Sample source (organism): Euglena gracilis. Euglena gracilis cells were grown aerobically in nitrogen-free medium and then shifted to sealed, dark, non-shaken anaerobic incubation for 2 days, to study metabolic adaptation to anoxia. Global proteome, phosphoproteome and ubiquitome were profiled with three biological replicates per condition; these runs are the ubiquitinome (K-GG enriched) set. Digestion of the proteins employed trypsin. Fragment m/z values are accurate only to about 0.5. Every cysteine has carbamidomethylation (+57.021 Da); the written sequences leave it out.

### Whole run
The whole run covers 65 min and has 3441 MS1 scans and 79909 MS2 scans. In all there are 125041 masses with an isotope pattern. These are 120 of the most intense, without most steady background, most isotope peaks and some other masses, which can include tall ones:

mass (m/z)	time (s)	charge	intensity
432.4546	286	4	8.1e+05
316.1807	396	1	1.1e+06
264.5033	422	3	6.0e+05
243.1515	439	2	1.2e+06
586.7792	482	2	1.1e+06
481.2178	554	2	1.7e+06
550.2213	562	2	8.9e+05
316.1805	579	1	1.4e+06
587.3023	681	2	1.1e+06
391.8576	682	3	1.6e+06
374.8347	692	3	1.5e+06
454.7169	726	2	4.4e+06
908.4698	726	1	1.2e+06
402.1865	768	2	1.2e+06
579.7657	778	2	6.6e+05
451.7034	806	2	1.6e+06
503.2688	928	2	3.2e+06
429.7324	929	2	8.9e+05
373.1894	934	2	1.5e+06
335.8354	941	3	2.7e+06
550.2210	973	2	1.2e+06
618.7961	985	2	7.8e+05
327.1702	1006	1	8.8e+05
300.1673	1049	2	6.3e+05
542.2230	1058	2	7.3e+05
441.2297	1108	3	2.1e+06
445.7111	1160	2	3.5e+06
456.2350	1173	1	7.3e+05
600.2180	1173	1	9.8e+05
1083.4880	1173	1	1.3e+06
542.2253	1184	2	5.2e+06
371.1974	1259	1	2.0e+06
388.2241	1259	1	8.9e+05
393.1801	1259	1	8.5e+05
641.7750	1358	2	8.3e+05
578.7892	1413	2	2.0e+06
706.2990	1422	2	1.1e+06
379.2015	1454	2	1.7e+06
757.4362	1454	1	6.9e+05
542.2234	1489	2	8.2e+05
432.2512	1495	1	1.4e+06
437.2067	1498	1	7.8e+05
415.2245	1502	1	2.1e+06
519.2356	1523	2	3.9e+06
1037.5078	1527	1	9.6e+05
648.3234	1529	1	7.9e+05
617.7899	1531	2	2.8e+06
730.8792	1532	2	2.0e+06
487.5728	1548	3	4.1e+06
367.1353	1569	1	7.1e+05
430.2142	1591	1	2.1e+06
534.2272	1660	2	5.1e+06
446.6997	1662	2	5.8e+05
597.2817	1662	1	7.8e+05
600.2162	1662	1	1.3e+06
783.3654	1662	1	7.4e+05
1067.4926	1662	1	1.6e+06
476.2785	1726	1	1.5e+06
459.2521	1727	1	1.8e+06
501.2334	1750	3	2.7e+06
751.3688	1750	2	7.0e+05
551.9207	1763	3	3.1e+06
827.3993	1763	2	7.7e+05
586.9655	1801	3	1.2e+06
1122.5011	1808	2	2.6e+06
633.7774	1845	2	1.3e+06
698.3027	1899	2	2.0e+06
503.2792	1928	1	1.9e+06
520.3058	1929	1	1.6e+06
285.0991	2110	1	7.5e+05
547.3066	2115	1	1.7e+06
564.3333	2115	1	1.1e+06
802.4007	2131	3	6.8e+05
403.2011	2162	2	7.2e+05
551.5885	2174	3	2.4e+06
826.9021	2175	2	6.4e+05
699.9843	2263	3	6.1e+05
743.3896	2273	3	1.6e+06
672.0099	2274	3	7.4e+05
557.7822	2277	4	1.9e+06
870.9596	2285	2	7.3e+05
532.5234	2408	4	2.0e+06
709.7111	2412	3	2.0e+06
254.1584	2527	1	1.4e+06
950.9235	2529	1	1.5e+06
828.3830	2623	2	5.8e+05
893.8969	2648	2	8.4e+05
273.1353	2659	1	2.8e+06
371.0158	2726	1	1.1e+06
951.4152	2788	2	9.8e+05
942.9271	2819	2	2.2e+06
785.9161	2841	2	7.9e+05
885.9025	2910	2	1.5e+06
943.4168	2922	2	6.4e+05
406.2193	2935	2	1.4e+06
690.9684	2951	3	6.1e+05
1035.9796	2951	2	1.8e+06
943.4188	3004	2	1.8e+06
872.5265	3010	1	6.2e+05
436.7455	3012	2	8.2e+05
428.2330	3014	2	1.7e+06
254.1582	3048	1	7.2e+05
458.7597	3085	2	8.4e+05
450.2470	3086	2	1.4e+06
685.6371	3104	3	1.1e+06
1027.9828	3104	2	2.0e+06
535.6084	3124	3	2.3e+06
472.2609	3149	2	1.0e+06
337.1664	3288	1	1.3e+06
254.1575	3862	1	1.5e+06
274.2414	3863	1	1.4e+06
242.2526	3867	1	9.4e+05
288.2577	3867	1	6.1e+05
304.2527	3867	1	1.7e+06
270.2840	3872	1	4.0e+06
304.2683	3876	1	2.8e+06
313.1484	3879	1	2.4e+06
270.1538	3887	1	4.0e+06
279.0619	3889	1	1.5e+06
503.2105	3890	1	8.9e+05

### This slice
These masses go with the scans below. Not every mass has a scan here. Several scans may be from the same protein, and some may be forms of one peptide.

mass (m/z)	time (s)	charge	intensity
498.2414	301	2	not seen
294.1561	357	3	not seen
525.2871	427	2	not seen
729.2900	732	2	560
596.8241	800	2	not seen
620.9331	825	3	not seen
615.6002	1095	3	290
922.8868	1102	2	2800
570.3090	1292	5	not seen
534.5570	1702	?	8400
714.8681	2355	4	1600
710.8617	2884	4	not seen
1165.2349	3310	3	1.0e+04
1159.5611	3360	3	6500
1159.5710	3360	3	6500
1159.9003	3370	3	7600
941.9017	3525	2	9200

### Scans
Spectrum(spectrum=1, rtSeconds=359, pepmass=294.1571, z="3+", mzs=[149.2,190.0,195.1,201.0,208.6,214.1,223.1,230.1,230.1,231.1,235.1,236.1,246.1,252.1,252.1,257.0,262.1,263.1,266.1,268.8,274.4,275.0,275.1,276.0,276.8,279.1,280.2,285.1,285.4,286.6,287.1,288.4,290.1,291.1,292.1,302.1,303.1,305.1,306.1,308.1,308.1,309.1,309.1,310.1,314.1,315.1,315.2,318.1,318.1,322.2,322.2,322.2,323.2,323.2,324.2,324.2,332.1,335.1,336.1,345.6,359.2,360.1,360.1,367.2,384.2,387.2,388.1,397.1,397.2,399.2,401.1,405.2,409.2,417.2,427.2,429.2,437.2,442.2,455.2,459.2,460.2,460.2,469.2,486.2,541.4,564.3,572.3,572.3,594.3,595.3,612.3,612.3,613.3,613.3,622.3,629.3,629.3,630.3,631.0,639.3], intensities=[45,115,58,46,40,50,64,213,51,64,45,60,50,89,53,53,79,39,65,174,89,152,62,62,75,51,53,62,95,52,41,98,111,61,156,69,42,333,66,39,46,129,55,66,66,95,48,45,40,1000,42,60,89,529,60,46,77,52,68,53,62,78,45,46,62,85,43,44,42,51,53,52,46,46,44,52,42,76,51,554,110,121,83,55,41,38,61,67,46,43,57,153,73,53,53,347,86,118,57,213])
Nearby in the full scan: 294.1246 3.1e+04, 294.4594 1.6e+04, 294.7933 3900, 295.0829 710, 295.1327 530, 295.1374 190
What it could be:
#1 NHGIHFR (98%)
From: Ribulose bisphosphate carboxylase large chain (rbcL, P00878, Euglena gracilis)
Ion assignments: 322.2 is y2; 459.2 is y3; 572.3 is y4; 629.3 is y5; 315.1 is y5²⁺; 252.1 is b2; 309.1 is b3; 305.1 is y2-NH3; 612.3 is y5-NH3; 292.1 is b3-NH3; 288.4 is p-H2O³⁺; 460.2 is y3+i; 613.3 is y5-NH3+i

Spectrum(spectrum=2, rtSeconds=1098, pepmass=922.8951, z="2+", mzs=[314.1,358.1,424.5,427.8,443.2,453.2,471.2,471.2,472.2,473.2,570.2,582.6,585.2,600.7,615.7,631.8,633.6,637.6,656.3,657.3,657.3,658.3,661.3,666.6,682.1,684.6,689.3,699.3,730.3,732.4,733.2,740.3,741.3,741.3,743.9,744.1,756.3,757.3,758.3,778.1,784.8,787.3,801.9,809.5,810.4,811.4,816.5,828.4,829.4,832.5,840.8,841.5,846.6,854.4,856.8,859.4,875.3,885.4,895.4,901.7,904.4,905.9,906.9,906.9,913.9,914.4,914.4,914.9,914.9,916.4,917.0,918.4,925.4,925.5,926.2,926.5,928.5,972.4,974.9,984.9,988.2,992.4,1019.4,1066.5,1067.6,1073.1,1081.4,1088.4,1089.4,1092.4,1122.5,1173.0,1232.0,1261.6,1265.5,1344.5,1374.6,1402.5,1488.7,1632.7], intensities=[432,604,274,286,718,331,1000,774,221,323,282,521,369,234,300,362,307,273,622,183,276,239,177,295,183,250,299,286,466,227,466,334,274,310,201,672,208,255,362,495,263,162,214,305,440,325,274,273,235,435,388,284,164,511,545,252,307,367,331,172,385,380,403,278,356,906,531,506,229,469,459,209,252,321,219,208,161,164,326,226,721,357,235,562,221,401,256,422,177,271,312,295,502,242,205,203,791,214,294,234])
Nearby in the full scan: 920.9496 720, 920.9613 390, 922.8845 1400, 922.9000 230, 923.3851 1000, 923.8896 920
What it could be:
#1 GHYLNATAGTCEEMYK (99%)
From: Ribulose bisphosphate carboxylase large chain (rbcL, P00878, Euglena gracilis)
Ion assignments: 570.2 is y4; 699.3 is y5; 859.4 is y6; 1088.4 is y9; 1374.6 is y12; 358.1 is b3; 471.2 is b4; 585.2 is b5; 656.3 is b6; 757.3 is b7; 828.4 is b8; 885.4 is b9; 453.2 is b4-H2O; 740.3 is b7-NH3; 810.4 is b8-H2O; 443.2 is a4 or b9²⁺; 913.9 is p-H2O²⁺; 657.3 is b6+i; 1089.4 is y9+i

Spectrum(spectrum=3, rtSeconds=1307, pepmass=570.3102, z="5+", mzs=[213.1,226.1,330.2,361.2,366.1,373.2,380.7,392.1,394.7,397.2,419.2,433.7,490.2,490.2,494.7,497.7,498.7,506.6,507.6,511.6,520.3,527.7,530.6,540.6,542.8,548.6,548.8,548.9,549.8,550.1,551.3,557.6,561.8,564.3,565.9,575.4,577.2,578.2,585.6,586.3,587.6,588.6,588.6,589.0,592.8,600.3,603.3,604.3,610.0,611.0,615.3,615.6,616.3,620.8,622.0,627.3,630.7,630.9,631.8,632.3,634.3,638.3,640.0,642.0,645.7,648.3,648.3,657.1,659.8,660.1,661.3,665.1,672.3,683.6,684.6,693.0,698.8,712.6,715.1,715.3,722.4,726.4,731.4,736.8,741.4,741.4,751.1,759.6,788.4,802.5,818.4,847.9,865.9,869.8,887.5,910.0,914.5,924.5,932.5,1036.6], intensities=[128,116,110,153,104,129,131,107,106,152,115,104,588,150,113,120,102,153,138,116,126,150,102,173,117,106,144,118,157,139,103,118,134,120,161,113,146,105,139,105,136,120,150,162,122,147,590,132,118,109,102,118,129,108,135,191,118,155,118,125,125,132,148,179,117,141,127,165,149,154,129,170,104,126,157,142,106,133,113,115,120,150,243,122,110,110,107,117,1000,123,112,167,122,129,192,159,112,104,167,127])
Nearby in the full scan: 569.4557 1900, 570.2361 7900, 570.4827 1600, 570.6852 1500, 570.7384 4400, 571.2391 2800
What it could be:
#1 VLAKTLRMSGGDHLHSGTVVGKLEGER (99%)
From: Ribulose bisphosphate carboxylase large chain (rbcL, P00878, Euglena gracilis)
Ion assignments: 361.2 is y3; 490.2 is y4; 603.3 is y5; 731.4 is y6; 788.4 is y7; 887.5 is y8; 924.5 is y18²⁺; 213.1 is b2; 586.3 is y5-NH3; 741.4 is y14²⁺ or y21³⁺; 604.3 is y5+i

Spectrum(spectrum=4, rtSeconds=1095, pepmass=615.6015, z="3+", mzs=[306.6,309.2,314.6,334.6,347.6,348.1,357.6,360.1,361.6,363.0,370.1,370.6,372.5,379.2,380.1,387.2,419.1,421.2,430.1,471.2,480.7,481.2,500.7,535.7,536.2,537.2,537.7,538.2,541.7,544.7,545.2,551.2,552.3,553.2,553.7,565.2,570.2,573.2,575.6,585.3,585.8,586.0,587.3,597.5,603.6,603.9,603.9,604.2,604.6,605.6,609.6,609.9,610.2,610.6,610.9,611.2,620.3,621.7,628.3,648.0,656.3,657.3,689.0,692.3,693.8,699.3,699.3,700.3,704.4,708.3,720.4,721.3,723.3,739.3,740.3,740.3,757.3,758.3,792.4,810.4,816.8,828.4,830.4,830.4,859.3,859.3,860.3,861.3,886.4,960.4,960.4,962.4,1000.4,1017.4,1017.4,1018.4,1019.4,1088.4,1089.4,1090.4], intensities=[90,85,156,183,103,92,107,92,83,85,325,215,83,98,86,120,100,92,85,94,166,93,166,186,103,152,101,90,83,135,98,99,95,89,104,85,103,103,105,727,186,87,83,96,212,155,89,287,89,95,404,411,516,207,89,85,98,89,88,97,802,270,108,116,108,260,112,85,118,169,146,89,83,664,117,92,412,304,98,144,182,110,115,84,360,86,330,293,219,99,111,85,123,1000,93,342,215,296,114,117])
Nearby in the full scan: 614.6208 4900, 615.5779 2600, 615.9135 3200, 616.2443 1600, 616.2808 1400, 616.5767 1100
The same neutral mass as scan 2, in a different charge state and at about the same time. Recurring here: scan 2's b5, b6, b7, b8, y4, y5, y6 and y9.
What it could be:
#1 GHYLNATAGTCEEMYK (99%)
From: Ribulose bisphosphate carboxylase large chain (rbcL, P00878, Euglena gracilis)
Ion assignments: 570.2 is y4; 699.3 is y5; 859.3 is y6; 960.4 is y7; 1017.4 is y8; 1088.4 is y9; 544.7 is y9²⁺; 471.2 is b4; 585.3 is b5; 656.3 is b6; 757.3 is b7; 828.4 is b8; 739.3 is b7-H2O; 609.9 is p-H2O³⁺; 657.3 is b6+i; 1089.4 is y9+i

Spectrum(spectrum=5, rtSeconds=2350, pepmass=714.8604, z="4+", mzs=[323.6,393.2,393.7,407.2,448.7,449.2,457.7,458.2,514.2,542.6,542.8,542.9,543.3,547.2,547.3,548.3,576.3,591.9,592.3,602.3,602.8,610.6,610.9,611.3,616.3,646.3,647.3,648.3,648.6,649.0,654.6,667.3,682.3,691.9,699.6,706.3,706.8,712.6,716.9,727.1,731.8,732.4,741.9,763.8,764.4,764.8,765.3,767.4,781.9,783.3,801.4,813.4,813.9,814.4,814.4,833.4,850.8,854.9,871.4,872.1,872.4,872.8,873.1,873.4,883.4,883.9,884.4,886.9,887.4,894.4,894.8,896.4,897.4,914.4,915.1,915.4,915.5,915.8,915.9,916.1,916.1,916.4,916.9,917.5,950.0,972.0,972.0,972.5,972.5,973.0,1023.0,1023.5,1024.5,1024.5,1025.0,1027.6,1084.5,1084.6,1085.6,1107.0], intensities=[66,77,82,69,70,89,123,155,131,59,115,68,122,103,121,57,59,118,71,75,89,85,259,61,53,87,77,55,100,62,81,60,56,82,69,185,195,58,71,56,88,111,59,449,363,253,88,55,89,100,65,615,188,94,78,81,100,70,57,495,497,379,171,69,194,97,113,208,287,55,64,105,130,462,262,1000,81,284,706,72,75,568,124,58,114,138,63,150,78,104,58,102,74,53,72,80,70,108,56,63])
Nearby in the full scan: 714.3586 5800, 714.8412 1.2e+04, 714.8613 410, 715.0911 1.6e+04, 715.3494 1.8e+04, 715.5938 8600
What it could be:
#1 LEGEREVTLGFVDLM(+15.99)RDAYVEKDR (99%)
From: Ribulose bisphosphate carboxylase large chain (rbcL, P00878, Euglena gracilis)
Ion assignments: 547.3 is y4; 646.3 is y5; 763.8 is y12²⁺; 887.4 is y14²⁺; 915.9 is y15²⁺; 972.5 is y16²⁺; 872.4 is y22³⁺; 914.4 is b8; 457.7 is b8²⁺; 1027.6 is b9; 514.2 is b9²⁺; 1084.6 is b10; 896.4 is b8-H2O; 897.4 is b8-NH3; 542.8 is b10²⁺ or y13³⁺; 813.4 is b7 or y13²⁺; 548.3 is y4+i; 1085.6 is b10+i

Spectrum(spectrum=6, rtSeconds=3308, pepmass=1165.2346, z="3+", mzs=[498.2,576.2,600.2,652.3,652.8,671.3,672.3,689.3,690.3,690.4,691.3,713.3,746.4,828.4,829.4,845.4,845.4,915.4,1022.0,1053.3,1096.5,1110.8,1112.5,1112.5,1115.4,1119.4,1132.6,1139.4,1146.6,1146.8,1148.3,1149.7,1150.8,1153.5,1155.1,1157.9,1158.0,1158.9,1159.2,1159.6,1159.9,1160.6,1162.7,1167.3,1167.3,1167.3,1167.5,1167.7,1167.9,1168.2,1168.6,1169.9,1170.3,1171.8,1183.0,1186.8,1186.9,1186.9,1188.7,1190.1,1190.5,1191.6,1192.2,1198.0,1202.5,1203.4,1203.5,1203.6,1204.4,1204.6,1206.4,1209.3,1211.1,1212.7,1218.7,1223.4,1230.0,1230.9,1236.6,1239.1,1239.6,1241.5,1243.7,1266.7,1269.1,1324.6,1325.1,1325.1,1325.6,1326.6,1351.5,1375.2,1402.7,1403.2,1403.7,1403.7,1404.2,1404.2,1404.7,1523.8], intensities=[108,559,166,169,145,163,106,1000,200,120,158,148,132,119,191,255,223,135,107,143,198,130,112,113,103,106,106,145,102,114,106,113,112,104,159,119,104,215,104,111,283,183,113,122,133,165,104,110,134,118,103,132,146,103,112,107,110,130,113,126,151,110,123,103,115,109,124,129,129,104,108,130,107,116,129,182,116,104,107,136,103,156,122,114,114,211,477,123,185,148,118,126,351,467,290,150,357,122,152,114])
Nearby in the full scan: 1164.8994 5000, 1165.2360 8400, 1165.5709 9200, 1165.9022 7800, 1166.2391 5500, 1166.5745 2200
What it could be:
#1 ASFAAQIGVPIIMHDYLTGGFTAN(+0.98)TSLAM(+15.99)YCR (85%)
#2 something unlisted (15%)
From: Ribulose bisphosphate carboxylase large chain (rbcL, P00878, Euglena gracilis)
Ion assignments: 498.2 is y3; 829.4 is y6; 1132.6 is y9; 1203.6 is y10; 1325.1 is y23²⁺; 1403.2 is y25²⁺; 576.2 is b6; 689.3 is b7; 746.4 is b8; 845.4 is b9; 1022.0 is b20²⁺; 1239.1 is b24²⁺; 1115.4 is y9-NH3; 671.3 is b7-H2O; 828.4 is b9-NH3; 1523.8 is y27²⁺ or a15; 690.3 is b7+i

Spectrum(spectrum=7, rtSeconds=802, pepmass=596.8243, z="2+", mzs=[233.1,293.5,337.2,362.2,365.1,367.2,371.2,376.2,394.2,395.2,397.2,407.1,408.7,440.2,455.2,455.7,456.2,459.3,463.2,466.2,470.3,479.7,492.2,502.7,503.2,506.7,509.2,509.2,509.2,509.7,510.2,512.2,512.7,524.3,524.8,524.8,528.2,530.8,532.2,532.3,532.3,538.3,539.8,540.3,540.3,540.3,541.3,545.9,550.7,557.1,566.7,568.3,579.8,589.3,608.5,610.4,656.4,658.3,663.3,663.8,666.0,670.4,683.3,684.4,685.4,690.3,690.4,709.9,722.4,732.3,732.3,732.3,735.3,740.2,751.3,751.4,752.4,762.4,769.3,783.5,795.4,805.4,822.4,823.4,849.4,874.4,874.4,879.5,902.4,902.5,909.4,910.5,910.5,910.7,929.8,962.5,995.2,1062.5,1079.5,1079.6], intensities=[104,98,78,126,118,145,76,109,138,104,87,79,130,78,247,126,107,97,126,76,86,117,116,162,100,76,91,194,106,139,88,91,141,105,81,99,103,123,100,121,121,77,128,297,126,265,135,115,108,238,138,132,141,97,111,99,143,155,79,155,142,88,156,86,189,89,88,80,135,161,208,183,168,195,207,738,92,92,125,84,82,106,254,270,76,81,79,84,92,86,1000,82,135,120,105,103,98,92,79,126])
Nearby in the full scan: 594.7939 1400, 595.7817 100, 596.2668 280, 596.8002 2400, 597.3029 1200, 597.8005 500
What it could be:
#1 LGLSAK(+114.04)NYGR (99%)
From: Ribulose bisphosphate carboxylase large chain (rbcL, P00878, Euglena gracilis)
Ion assignments: 395.2 is y3; 509.2 is y4; 751.4 is y5; 822.4 is y6; 909.4 is y7; 1079.6 is y9; 371.2 is b4; 492.2 is y4-NH3; 805.4 is y6-NH3; 1062.5 is y9-NH3; 752.4 is y5+i; 910.5 is y7+i

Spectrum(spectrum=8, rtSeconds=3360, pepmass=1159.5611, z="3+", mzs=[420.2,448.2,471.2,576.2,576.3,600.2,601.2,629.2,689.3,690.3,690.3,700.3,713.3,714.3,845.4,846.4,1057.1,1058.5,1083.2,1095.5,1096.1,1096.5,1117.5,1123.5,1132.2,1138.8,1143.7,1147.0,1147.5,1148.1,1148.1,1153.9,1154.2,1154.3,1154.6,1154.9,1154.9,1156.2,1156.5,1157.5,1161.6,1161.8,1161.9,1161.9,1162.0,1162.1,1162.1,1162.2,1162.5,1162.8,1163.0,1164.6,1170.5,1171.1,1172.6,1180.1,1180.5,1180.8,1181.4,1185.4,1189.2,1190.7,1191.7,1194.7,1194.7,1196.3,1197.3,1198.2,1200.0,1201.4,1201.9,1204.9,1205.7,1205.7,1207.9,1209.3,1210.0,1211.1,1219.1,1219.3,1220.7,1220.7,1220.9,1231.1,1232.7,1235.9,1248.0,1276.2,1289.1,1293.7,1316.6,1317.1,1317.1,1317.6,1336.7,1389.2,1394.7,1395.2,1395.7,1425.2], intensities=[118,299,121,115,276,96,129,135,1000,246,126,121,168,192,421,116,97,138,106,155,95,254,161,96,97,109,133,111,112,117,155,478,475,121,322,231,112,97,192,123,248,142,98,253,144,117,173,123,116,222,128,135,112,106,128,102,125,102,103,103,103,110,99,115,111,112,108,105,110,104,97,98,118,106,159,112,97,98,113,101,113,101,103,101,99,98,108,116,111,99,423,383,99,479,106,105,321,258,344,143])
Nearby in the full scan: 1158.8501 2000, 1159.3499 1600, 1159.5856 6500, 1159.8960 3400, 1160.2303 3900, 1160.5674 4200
Relative to scan 6, this peptide measures about 17.02 Da lighter. Recurring here: scan 6's b6, b7 and b9. Moved by the same mass, divided by the ion's charge: that scan's y23²⁺ to 1316.6, y25²⁺ to 1394.7.
What it could be:
#1 ASFAAQIGVPIIMHDYLTGGFTANTSLAMYCR (90%)
From: Ribulose bisphosphate carboxylase large chain (rbcL, P00878, Euglena gracilis)
Ion assignments: 629.2 is y4; 700.3 is y5; 1154.9 is y20²⁺; 1316.6 is y23²⁺; 1394.7 is y25²⁺; 448.2 is b5; 576.3 is b6; 689.3 is b7; 845.4 is b9; 1095.5 is b21²⁺; 1289.1 is b25²⁺; 1389.2 is b27²⁺; 1153.9 is p-H2O³⁺; 690.3 is b7+i; 846.4 is b9+i

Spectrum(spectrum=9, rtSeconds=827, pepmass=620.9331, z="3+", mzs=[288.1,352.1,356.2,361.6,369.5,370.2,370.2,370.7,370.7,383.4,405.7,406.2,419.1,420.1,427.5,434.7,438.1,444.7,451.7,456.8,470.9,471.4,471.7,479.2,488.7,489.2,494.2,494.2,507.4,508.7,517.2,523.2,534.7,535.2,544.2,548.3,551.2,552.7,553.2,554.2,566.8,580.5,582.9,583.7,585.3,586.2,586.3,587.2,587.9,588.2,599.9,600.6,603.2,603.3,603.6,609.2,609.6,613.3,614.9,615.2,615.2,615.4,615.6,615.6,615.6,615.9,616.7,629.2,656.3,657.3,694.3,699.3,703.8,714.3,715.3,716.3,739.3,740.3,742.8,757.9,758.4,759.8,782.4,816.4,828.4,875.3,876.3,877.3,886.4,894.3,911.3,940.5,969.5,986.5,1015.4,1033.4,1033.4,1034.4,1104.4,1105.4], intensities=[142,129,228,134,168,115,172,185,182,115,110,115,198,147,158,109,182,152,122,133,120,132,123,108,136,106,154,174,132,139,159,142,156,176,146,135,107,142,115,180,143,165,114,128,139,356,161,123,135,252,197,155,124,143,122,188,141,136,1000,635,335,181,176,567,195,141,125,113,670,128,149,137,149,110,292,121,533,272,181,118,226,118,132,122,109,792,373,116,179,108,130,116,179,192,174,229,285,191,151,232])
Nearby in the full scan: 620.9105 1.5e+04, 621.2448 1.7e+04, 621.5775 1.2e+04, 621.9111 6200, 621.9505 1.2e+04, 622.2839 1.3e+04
Compared with scan 4, the neutral mass is about 15.99 Da heavier. The peaks in common include that scan's b5, b6 and b8. Moved by the same mass: scan 4's y4 to 586.2, y5 to 715.3, y6 to 875.3, y8 to 1033.4, y9 to 1104.4.
What it could be:
#1 GHYLNATAGTCEEM(+15.99)YK (99%)
From: Ribulose bisphosphate carboxylase large chain (rbcL, P00878, Euglena gracilis)
Ion assignments: 586.2 is y4; 715.3 is y5; 875.3 is y6; 1033.4 is y8; 517.2 is y8²⁺; 1104.4 is y9; 552.7 is y9²⁺; 603.3 is y10²⁺; 585.3 is b5; 656.3 is b6; 828.4 is b8; 986.5 is b10; 739.3 is b7-H2O; 614.9 is p-H2O³⁺; 657.3 is b6+i; 716.3 is y5+i; 876.3 is y6+i; 1034.4 is y8+i

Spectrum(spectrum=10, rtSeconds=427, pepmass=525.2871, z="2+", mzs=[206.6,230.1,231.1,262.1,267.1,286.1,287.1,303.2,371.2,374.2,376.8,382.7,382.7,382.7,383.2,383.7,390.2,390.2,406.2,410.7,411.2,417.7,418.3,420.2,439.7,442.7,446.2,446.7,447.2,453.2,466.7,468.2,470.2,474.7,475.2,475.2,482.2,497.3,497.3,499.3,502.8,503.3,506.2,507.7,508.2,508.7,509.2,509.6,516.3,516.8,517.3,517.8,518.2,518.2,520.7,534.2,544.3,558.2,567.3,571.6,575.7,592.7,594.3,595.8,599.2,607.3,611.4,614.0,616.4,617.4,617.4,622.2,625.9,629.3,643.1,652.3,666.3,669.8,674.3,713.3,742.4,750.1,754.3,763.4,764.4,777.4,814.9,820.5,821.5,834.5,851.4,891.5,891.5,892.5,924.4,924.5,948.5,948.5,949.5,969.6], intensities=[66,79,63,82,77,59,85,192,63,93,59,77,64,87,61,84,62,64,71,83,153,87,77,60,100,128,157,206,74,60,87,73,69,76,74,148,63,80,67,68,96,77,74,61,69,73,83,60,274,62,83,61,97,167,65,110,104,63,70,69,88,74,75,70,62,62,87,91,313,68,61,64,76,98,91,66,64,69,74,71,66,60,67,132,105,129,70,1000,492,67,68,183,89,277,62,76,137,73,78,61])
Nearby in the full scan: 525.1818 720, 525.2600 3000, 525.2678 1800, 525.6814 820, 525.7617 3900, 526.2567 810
What it could be:
#1 TGAGFK(+114.04)AGVK (98%)
From: Ribulose bisphosphate carboxylase large chain (rbcL, P00878, Euglena gracilis)
Ion assignments: 303.2 is y3; 374.2 is y4; 616.4 is y5; 763.4 is y6; 820.5 is y7; 410.7 is y7²⁺; 891.5 is y8; 446.2 is y8²⁺; 948.5 is y9; 230.1 is b3; 287.1 is b4; 286.1 is y3-NH3; 516.3 is p-H2O²⁺; 617.4 is y5+i; 821.5 is y7+i

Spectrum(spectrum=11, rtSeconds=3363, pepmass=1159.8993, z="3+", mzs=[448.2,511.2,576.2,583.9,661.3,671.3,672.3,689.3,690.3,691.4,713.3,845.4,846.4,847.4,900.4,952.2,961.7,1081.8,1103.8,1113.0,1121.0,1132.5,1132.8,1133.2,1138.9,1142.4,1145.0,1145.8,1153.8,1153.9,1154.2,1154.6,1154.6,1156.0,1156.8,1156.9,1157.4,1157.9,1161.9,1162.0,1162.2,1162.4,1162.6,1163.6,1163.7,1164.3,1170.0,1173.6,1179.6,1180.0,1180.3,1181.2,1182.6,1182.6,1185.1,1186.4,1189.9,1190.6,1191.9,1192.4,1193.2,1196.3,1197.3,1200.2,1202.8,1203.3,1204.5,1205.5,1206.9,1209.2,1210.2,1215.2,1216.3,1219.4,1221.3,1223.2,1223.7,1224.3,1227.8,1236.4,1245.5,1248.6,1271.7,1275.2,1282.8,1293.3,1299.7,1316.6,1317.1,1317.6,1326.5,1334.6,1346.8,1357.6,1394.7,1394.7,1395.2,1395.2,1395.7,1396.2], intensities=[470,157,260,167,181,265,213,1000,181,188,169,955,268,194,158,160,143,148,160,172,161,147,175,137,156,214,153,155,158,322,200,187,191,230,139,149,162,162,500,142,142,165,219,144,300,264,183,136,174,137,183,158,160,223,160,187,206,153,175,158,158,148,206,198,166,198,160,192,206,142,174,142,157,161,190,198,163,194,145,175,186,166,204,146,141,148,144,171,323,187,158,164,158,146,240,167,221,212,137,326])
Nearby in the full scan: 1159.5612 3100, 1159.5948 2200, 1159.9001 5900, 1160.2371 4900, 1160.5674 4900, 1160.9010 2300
What it could be: no confident match

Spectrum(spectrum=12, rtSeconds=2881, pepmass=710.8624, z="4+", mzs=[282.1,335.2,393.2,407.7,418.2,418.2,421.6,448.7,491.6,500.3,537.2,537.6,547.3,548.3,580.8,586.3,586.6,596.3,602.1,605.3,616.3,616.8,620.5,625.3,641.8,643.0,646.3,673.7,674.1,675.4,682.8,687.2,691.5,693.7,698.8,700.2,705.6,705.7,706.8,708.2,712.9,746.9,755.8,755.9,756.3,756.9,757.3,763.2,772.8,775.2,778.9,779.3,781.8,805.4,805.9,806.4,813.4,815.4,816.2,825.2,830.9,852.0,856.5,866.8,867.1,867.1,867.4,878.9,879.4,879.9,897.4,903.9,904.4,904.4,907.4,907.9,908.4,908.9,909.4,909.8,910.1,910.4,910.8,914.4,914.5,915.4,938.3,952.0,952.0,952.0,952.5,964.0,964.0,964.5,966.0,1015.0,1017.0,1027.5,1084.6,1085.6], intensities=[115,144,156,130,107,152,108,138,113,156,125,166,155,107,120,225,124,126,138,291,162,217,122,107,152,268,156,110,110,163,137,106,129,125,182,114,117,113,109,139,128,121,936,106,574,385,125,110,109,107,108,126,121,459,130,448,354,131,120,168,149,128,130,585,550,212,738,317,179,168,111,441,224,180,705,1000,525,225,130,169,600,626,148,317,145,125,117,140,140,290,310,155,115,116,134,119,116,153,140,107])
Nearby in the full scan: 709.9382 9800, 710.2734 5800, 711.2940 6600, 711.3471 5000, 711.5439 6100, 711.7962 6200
Relative to scan 5, this peptide measures about 15.99 Da lighter. Recurring here: that scan's b8, b9, b10, y4 and y5. Shifted by that mass, divided by the ion's charge: that scan's y12²⁺ to 755.8, y14²⁺ to 878.9, y15²⁺ to 907.9, y16²⁺ to 964.0, y22³⁺ to 867.1.
What it could be:
#1 LEGEREVTLGFVDLMRDAYVEKDR (99%)
From: Ribulose bisphosphate carboxylase large chain (rbcL, P00878, Euglena gracilis)
Ion assignments: 418.2 is y3; 547.3 is y4; 646.3 is y5; 755.8 is y12²⁺; 805.4 is y13²⁺; 878.9 is y14²⁺; 907.9 is y15²⁺; 964.0 is y16²⁺; 867.1 is y22³⁺; 910.1 is y23³⁺; 813.4 is b7; 914.4 is b8; 1027.5 is b9; 1084.6 is b10; 282.1 is b3-H2O; 1085.6 is b10+i

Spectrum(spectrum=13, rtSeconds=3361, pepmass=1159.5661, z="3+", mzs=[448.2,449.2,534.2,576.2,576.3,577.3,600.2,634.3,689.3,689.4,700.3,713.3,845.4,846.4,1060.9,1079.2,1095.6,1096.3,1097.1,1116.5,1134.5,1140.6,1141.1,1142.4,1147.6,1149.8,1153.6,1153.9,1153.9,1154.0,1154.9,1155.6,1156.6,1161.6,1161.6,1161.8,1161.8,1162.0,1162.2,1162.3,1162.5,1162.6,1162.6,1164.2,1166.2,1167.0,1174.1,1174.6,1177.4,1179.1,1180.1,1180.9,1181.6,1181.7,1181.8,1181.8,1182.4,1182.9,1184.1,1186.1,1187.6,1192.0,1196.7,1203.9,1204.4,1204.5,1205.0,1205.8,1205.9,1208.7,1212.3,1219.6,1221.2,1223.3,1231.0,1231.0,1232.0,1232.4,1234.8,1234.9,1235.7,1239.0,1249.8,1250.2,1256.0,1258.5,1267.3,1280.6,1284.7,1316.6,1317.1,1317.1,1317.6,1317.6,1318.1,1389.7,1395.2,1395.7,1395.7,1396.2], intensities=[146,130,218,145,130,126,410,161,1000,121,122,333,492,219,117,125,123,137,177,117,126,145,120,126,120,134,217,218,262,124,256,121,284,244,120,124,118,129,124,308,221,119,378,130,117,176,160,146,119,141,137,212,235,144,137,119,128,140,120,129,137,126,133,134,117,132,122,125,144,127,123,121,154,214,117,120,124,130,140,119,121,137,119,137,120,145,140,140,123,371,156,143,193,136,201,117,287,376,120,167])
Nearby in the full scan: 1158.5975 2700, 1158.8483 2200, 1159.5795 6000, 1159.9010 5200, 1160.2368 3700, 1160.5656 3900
Same precursor as scan 8 and at about the same time. Shared peaks include scan 8's b5, b6, b7, b9, b21²⁺, y5 and y23²⁺.
What it could be:
#1 ASFAAQIGVPIIMHDYLTGGFTANTSLAMYCR (90%)
From: Ribulose bisphosphate carboxylase large chain (rbcL, P00878, Euglena gracilis)
Ion assignments: 700.3 is y5; 1316.6 is y23²⁺; 448.2 is b5; 576.2 is b6; 689.3 is b7; 845.4 is b9; 1095.6 is b21²⁺; 1181.6 is b23²⁺; 1239.0 is b24²⁺; 846.4 is b9+i

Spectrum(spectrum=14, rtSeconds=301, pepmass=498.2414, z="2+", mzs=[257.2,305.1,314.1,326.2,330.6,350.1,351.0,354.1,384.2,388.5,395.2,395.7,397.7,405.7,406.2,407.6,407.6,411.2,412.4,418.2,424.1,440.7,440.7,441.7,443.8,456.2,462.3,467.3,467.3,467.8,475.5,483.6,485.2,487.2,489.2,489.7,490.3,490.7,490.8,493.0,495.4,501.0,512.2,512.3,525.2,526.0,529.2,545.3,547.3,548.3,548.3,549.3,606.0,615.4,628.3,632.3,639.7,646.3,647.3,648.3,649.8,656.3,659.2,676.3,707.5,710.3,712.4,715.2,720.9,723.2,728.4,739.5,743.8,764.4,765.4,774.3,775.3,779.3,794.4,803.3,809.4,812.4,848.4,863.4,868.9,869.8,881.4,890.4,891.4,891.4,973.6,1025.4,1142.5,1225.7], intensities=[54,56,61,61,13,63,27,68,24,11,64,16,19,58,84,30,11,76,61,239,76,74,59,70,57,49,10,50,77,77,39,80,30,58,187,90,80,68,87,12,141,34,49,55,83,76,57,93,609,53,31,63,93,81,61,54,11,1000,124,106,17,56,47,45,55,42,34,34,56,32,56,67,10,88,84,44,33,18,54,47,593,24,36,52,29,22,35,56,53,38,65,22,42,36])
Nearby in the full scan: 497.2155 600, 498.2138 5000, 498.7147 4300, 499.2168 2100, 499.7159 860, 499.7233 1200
Against scan 12, this peptide measures about 1844.95 Da lighter. Recurring here: scan 12's y3, y4 and y5.
What it could be:
#1 DAYVEKDR (99%)
From: Ribulose bisphosphate carboxylase large chain (rbcL, P00878, Euglena gracilis)
Ion assignments: 418.2 is y3; 547.3 is y4; 646.3 is y5; 809.4 is y6; 350.1 is b3; 529.2 is y4-H2O; 628.3 is y5-H2O; 863.4 is y7-NH3; 803.3 is b7-H2O; 489.2 is p-H2O²⁺; 548.3 is y4+i; 647.3 is y5+i

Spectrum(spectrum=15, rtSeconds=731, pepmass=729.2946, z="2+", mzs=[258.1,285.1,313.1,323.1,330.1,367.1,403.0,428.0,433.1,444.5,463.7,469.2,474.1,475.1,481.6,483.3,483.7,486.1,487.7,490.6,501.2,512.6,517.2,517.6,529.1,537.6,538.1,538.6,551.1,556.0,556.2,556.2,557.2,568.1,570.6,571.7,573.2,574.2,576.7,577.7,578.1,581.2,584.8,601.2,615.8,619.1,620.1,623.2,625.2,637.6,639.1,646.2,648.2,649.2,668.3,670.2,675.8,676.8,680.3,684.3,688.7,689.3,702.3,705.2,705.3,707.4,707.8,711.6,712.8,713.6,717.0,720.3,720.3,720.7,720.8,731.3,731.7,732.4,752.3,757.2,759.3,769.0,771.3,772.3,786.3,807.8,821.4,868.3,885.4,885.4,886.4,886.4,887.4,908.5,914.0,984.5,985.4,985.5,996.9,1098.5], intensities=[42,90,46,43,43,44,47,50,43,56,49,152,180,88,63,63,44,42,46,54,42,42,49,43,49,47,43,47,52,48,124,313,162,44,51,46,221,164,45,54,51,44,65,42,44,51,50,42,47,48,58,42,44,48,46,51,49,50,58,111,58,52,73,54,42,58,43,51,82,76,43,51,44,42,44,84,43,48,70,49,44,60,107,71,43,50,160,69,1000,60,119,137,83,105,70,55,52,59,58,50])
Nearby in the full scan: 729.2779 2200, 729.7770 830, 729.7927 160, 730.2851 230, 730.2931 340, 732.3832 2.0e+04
What it could be:
#1 DDENVNSQSFM(+15.99)R (99%)
From: Ribulose bisphosphate carboxylase large chain (rbcL, P00878, Euglena gracilis)
Ion assignments: 469.2 is y3; 556.2 is y4; 684.3 is y5; 771.3 is y6; 885.4 is y7; 984.5 is y8; 1098.5 is y9; 474.1 is b4; 573.2 is b5; 868.3 is y7-NH3; 670.2 is b6-NH3; 757.2 is b7-NH3

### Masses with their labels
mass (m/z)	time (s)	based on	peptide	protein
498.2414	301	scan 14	DAYVEKDR	rbcL
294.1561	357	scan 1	NHGIHFR	rbcL
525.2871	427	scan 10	TGAGFK(+114.04)AGVK	rbcL
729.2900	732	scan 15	DDENVNSQSFM(+15.99)R	rbcL
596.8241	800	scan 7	LGLSAK(+114.04)NYGR	rbcL
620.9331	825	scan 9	GHYLNATAGTCEEM(+15.99)YK	rbcL
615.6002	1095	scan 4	GHYLNATAGTCEEMYK	rbcL
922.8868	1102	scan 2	GHYLNATAGTCEEMYK	rbcL
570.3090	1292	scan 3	VLAKTLRMSGGDHLHSGTVVGKLEGER	rbcL
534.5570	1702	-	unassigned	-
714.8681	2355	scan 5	LEGEREVTLGFVDLM(+15.99)RDAYVEKDR	rbcL
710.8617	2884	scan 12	LEGEREVTLGFVDLMRDAYVEKDR	rbcL
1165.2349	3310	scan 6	ASFAAQIGVPIIMHDYLTGGFTAN(+0.98)TSLAM(+15.99)YCR	rbcL
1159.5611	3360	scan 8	ASFAAQIGVPIIMHDYLTGGFTANTSLAMYCR	rbcL
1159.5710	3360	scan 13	ASFAAQIGVPIIMHDYLTGGFTANTSLAMYCR	rbcL
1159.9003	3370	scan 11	unassigned	-
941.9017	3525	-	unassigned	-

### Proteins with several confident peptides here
- Scans 1, 2, 3, 4, 5, 6, 7, 8, 9, 10, 12, 13, 14 and 15: 9 peptides of Ribulose bisphosphate carboxylase large chain (rbcL, P00878, Euglena gracilis). These scans cover residues 9-18, 178-187, 202-213, 237-252, 254-285 and 306-358 of its 475 residues.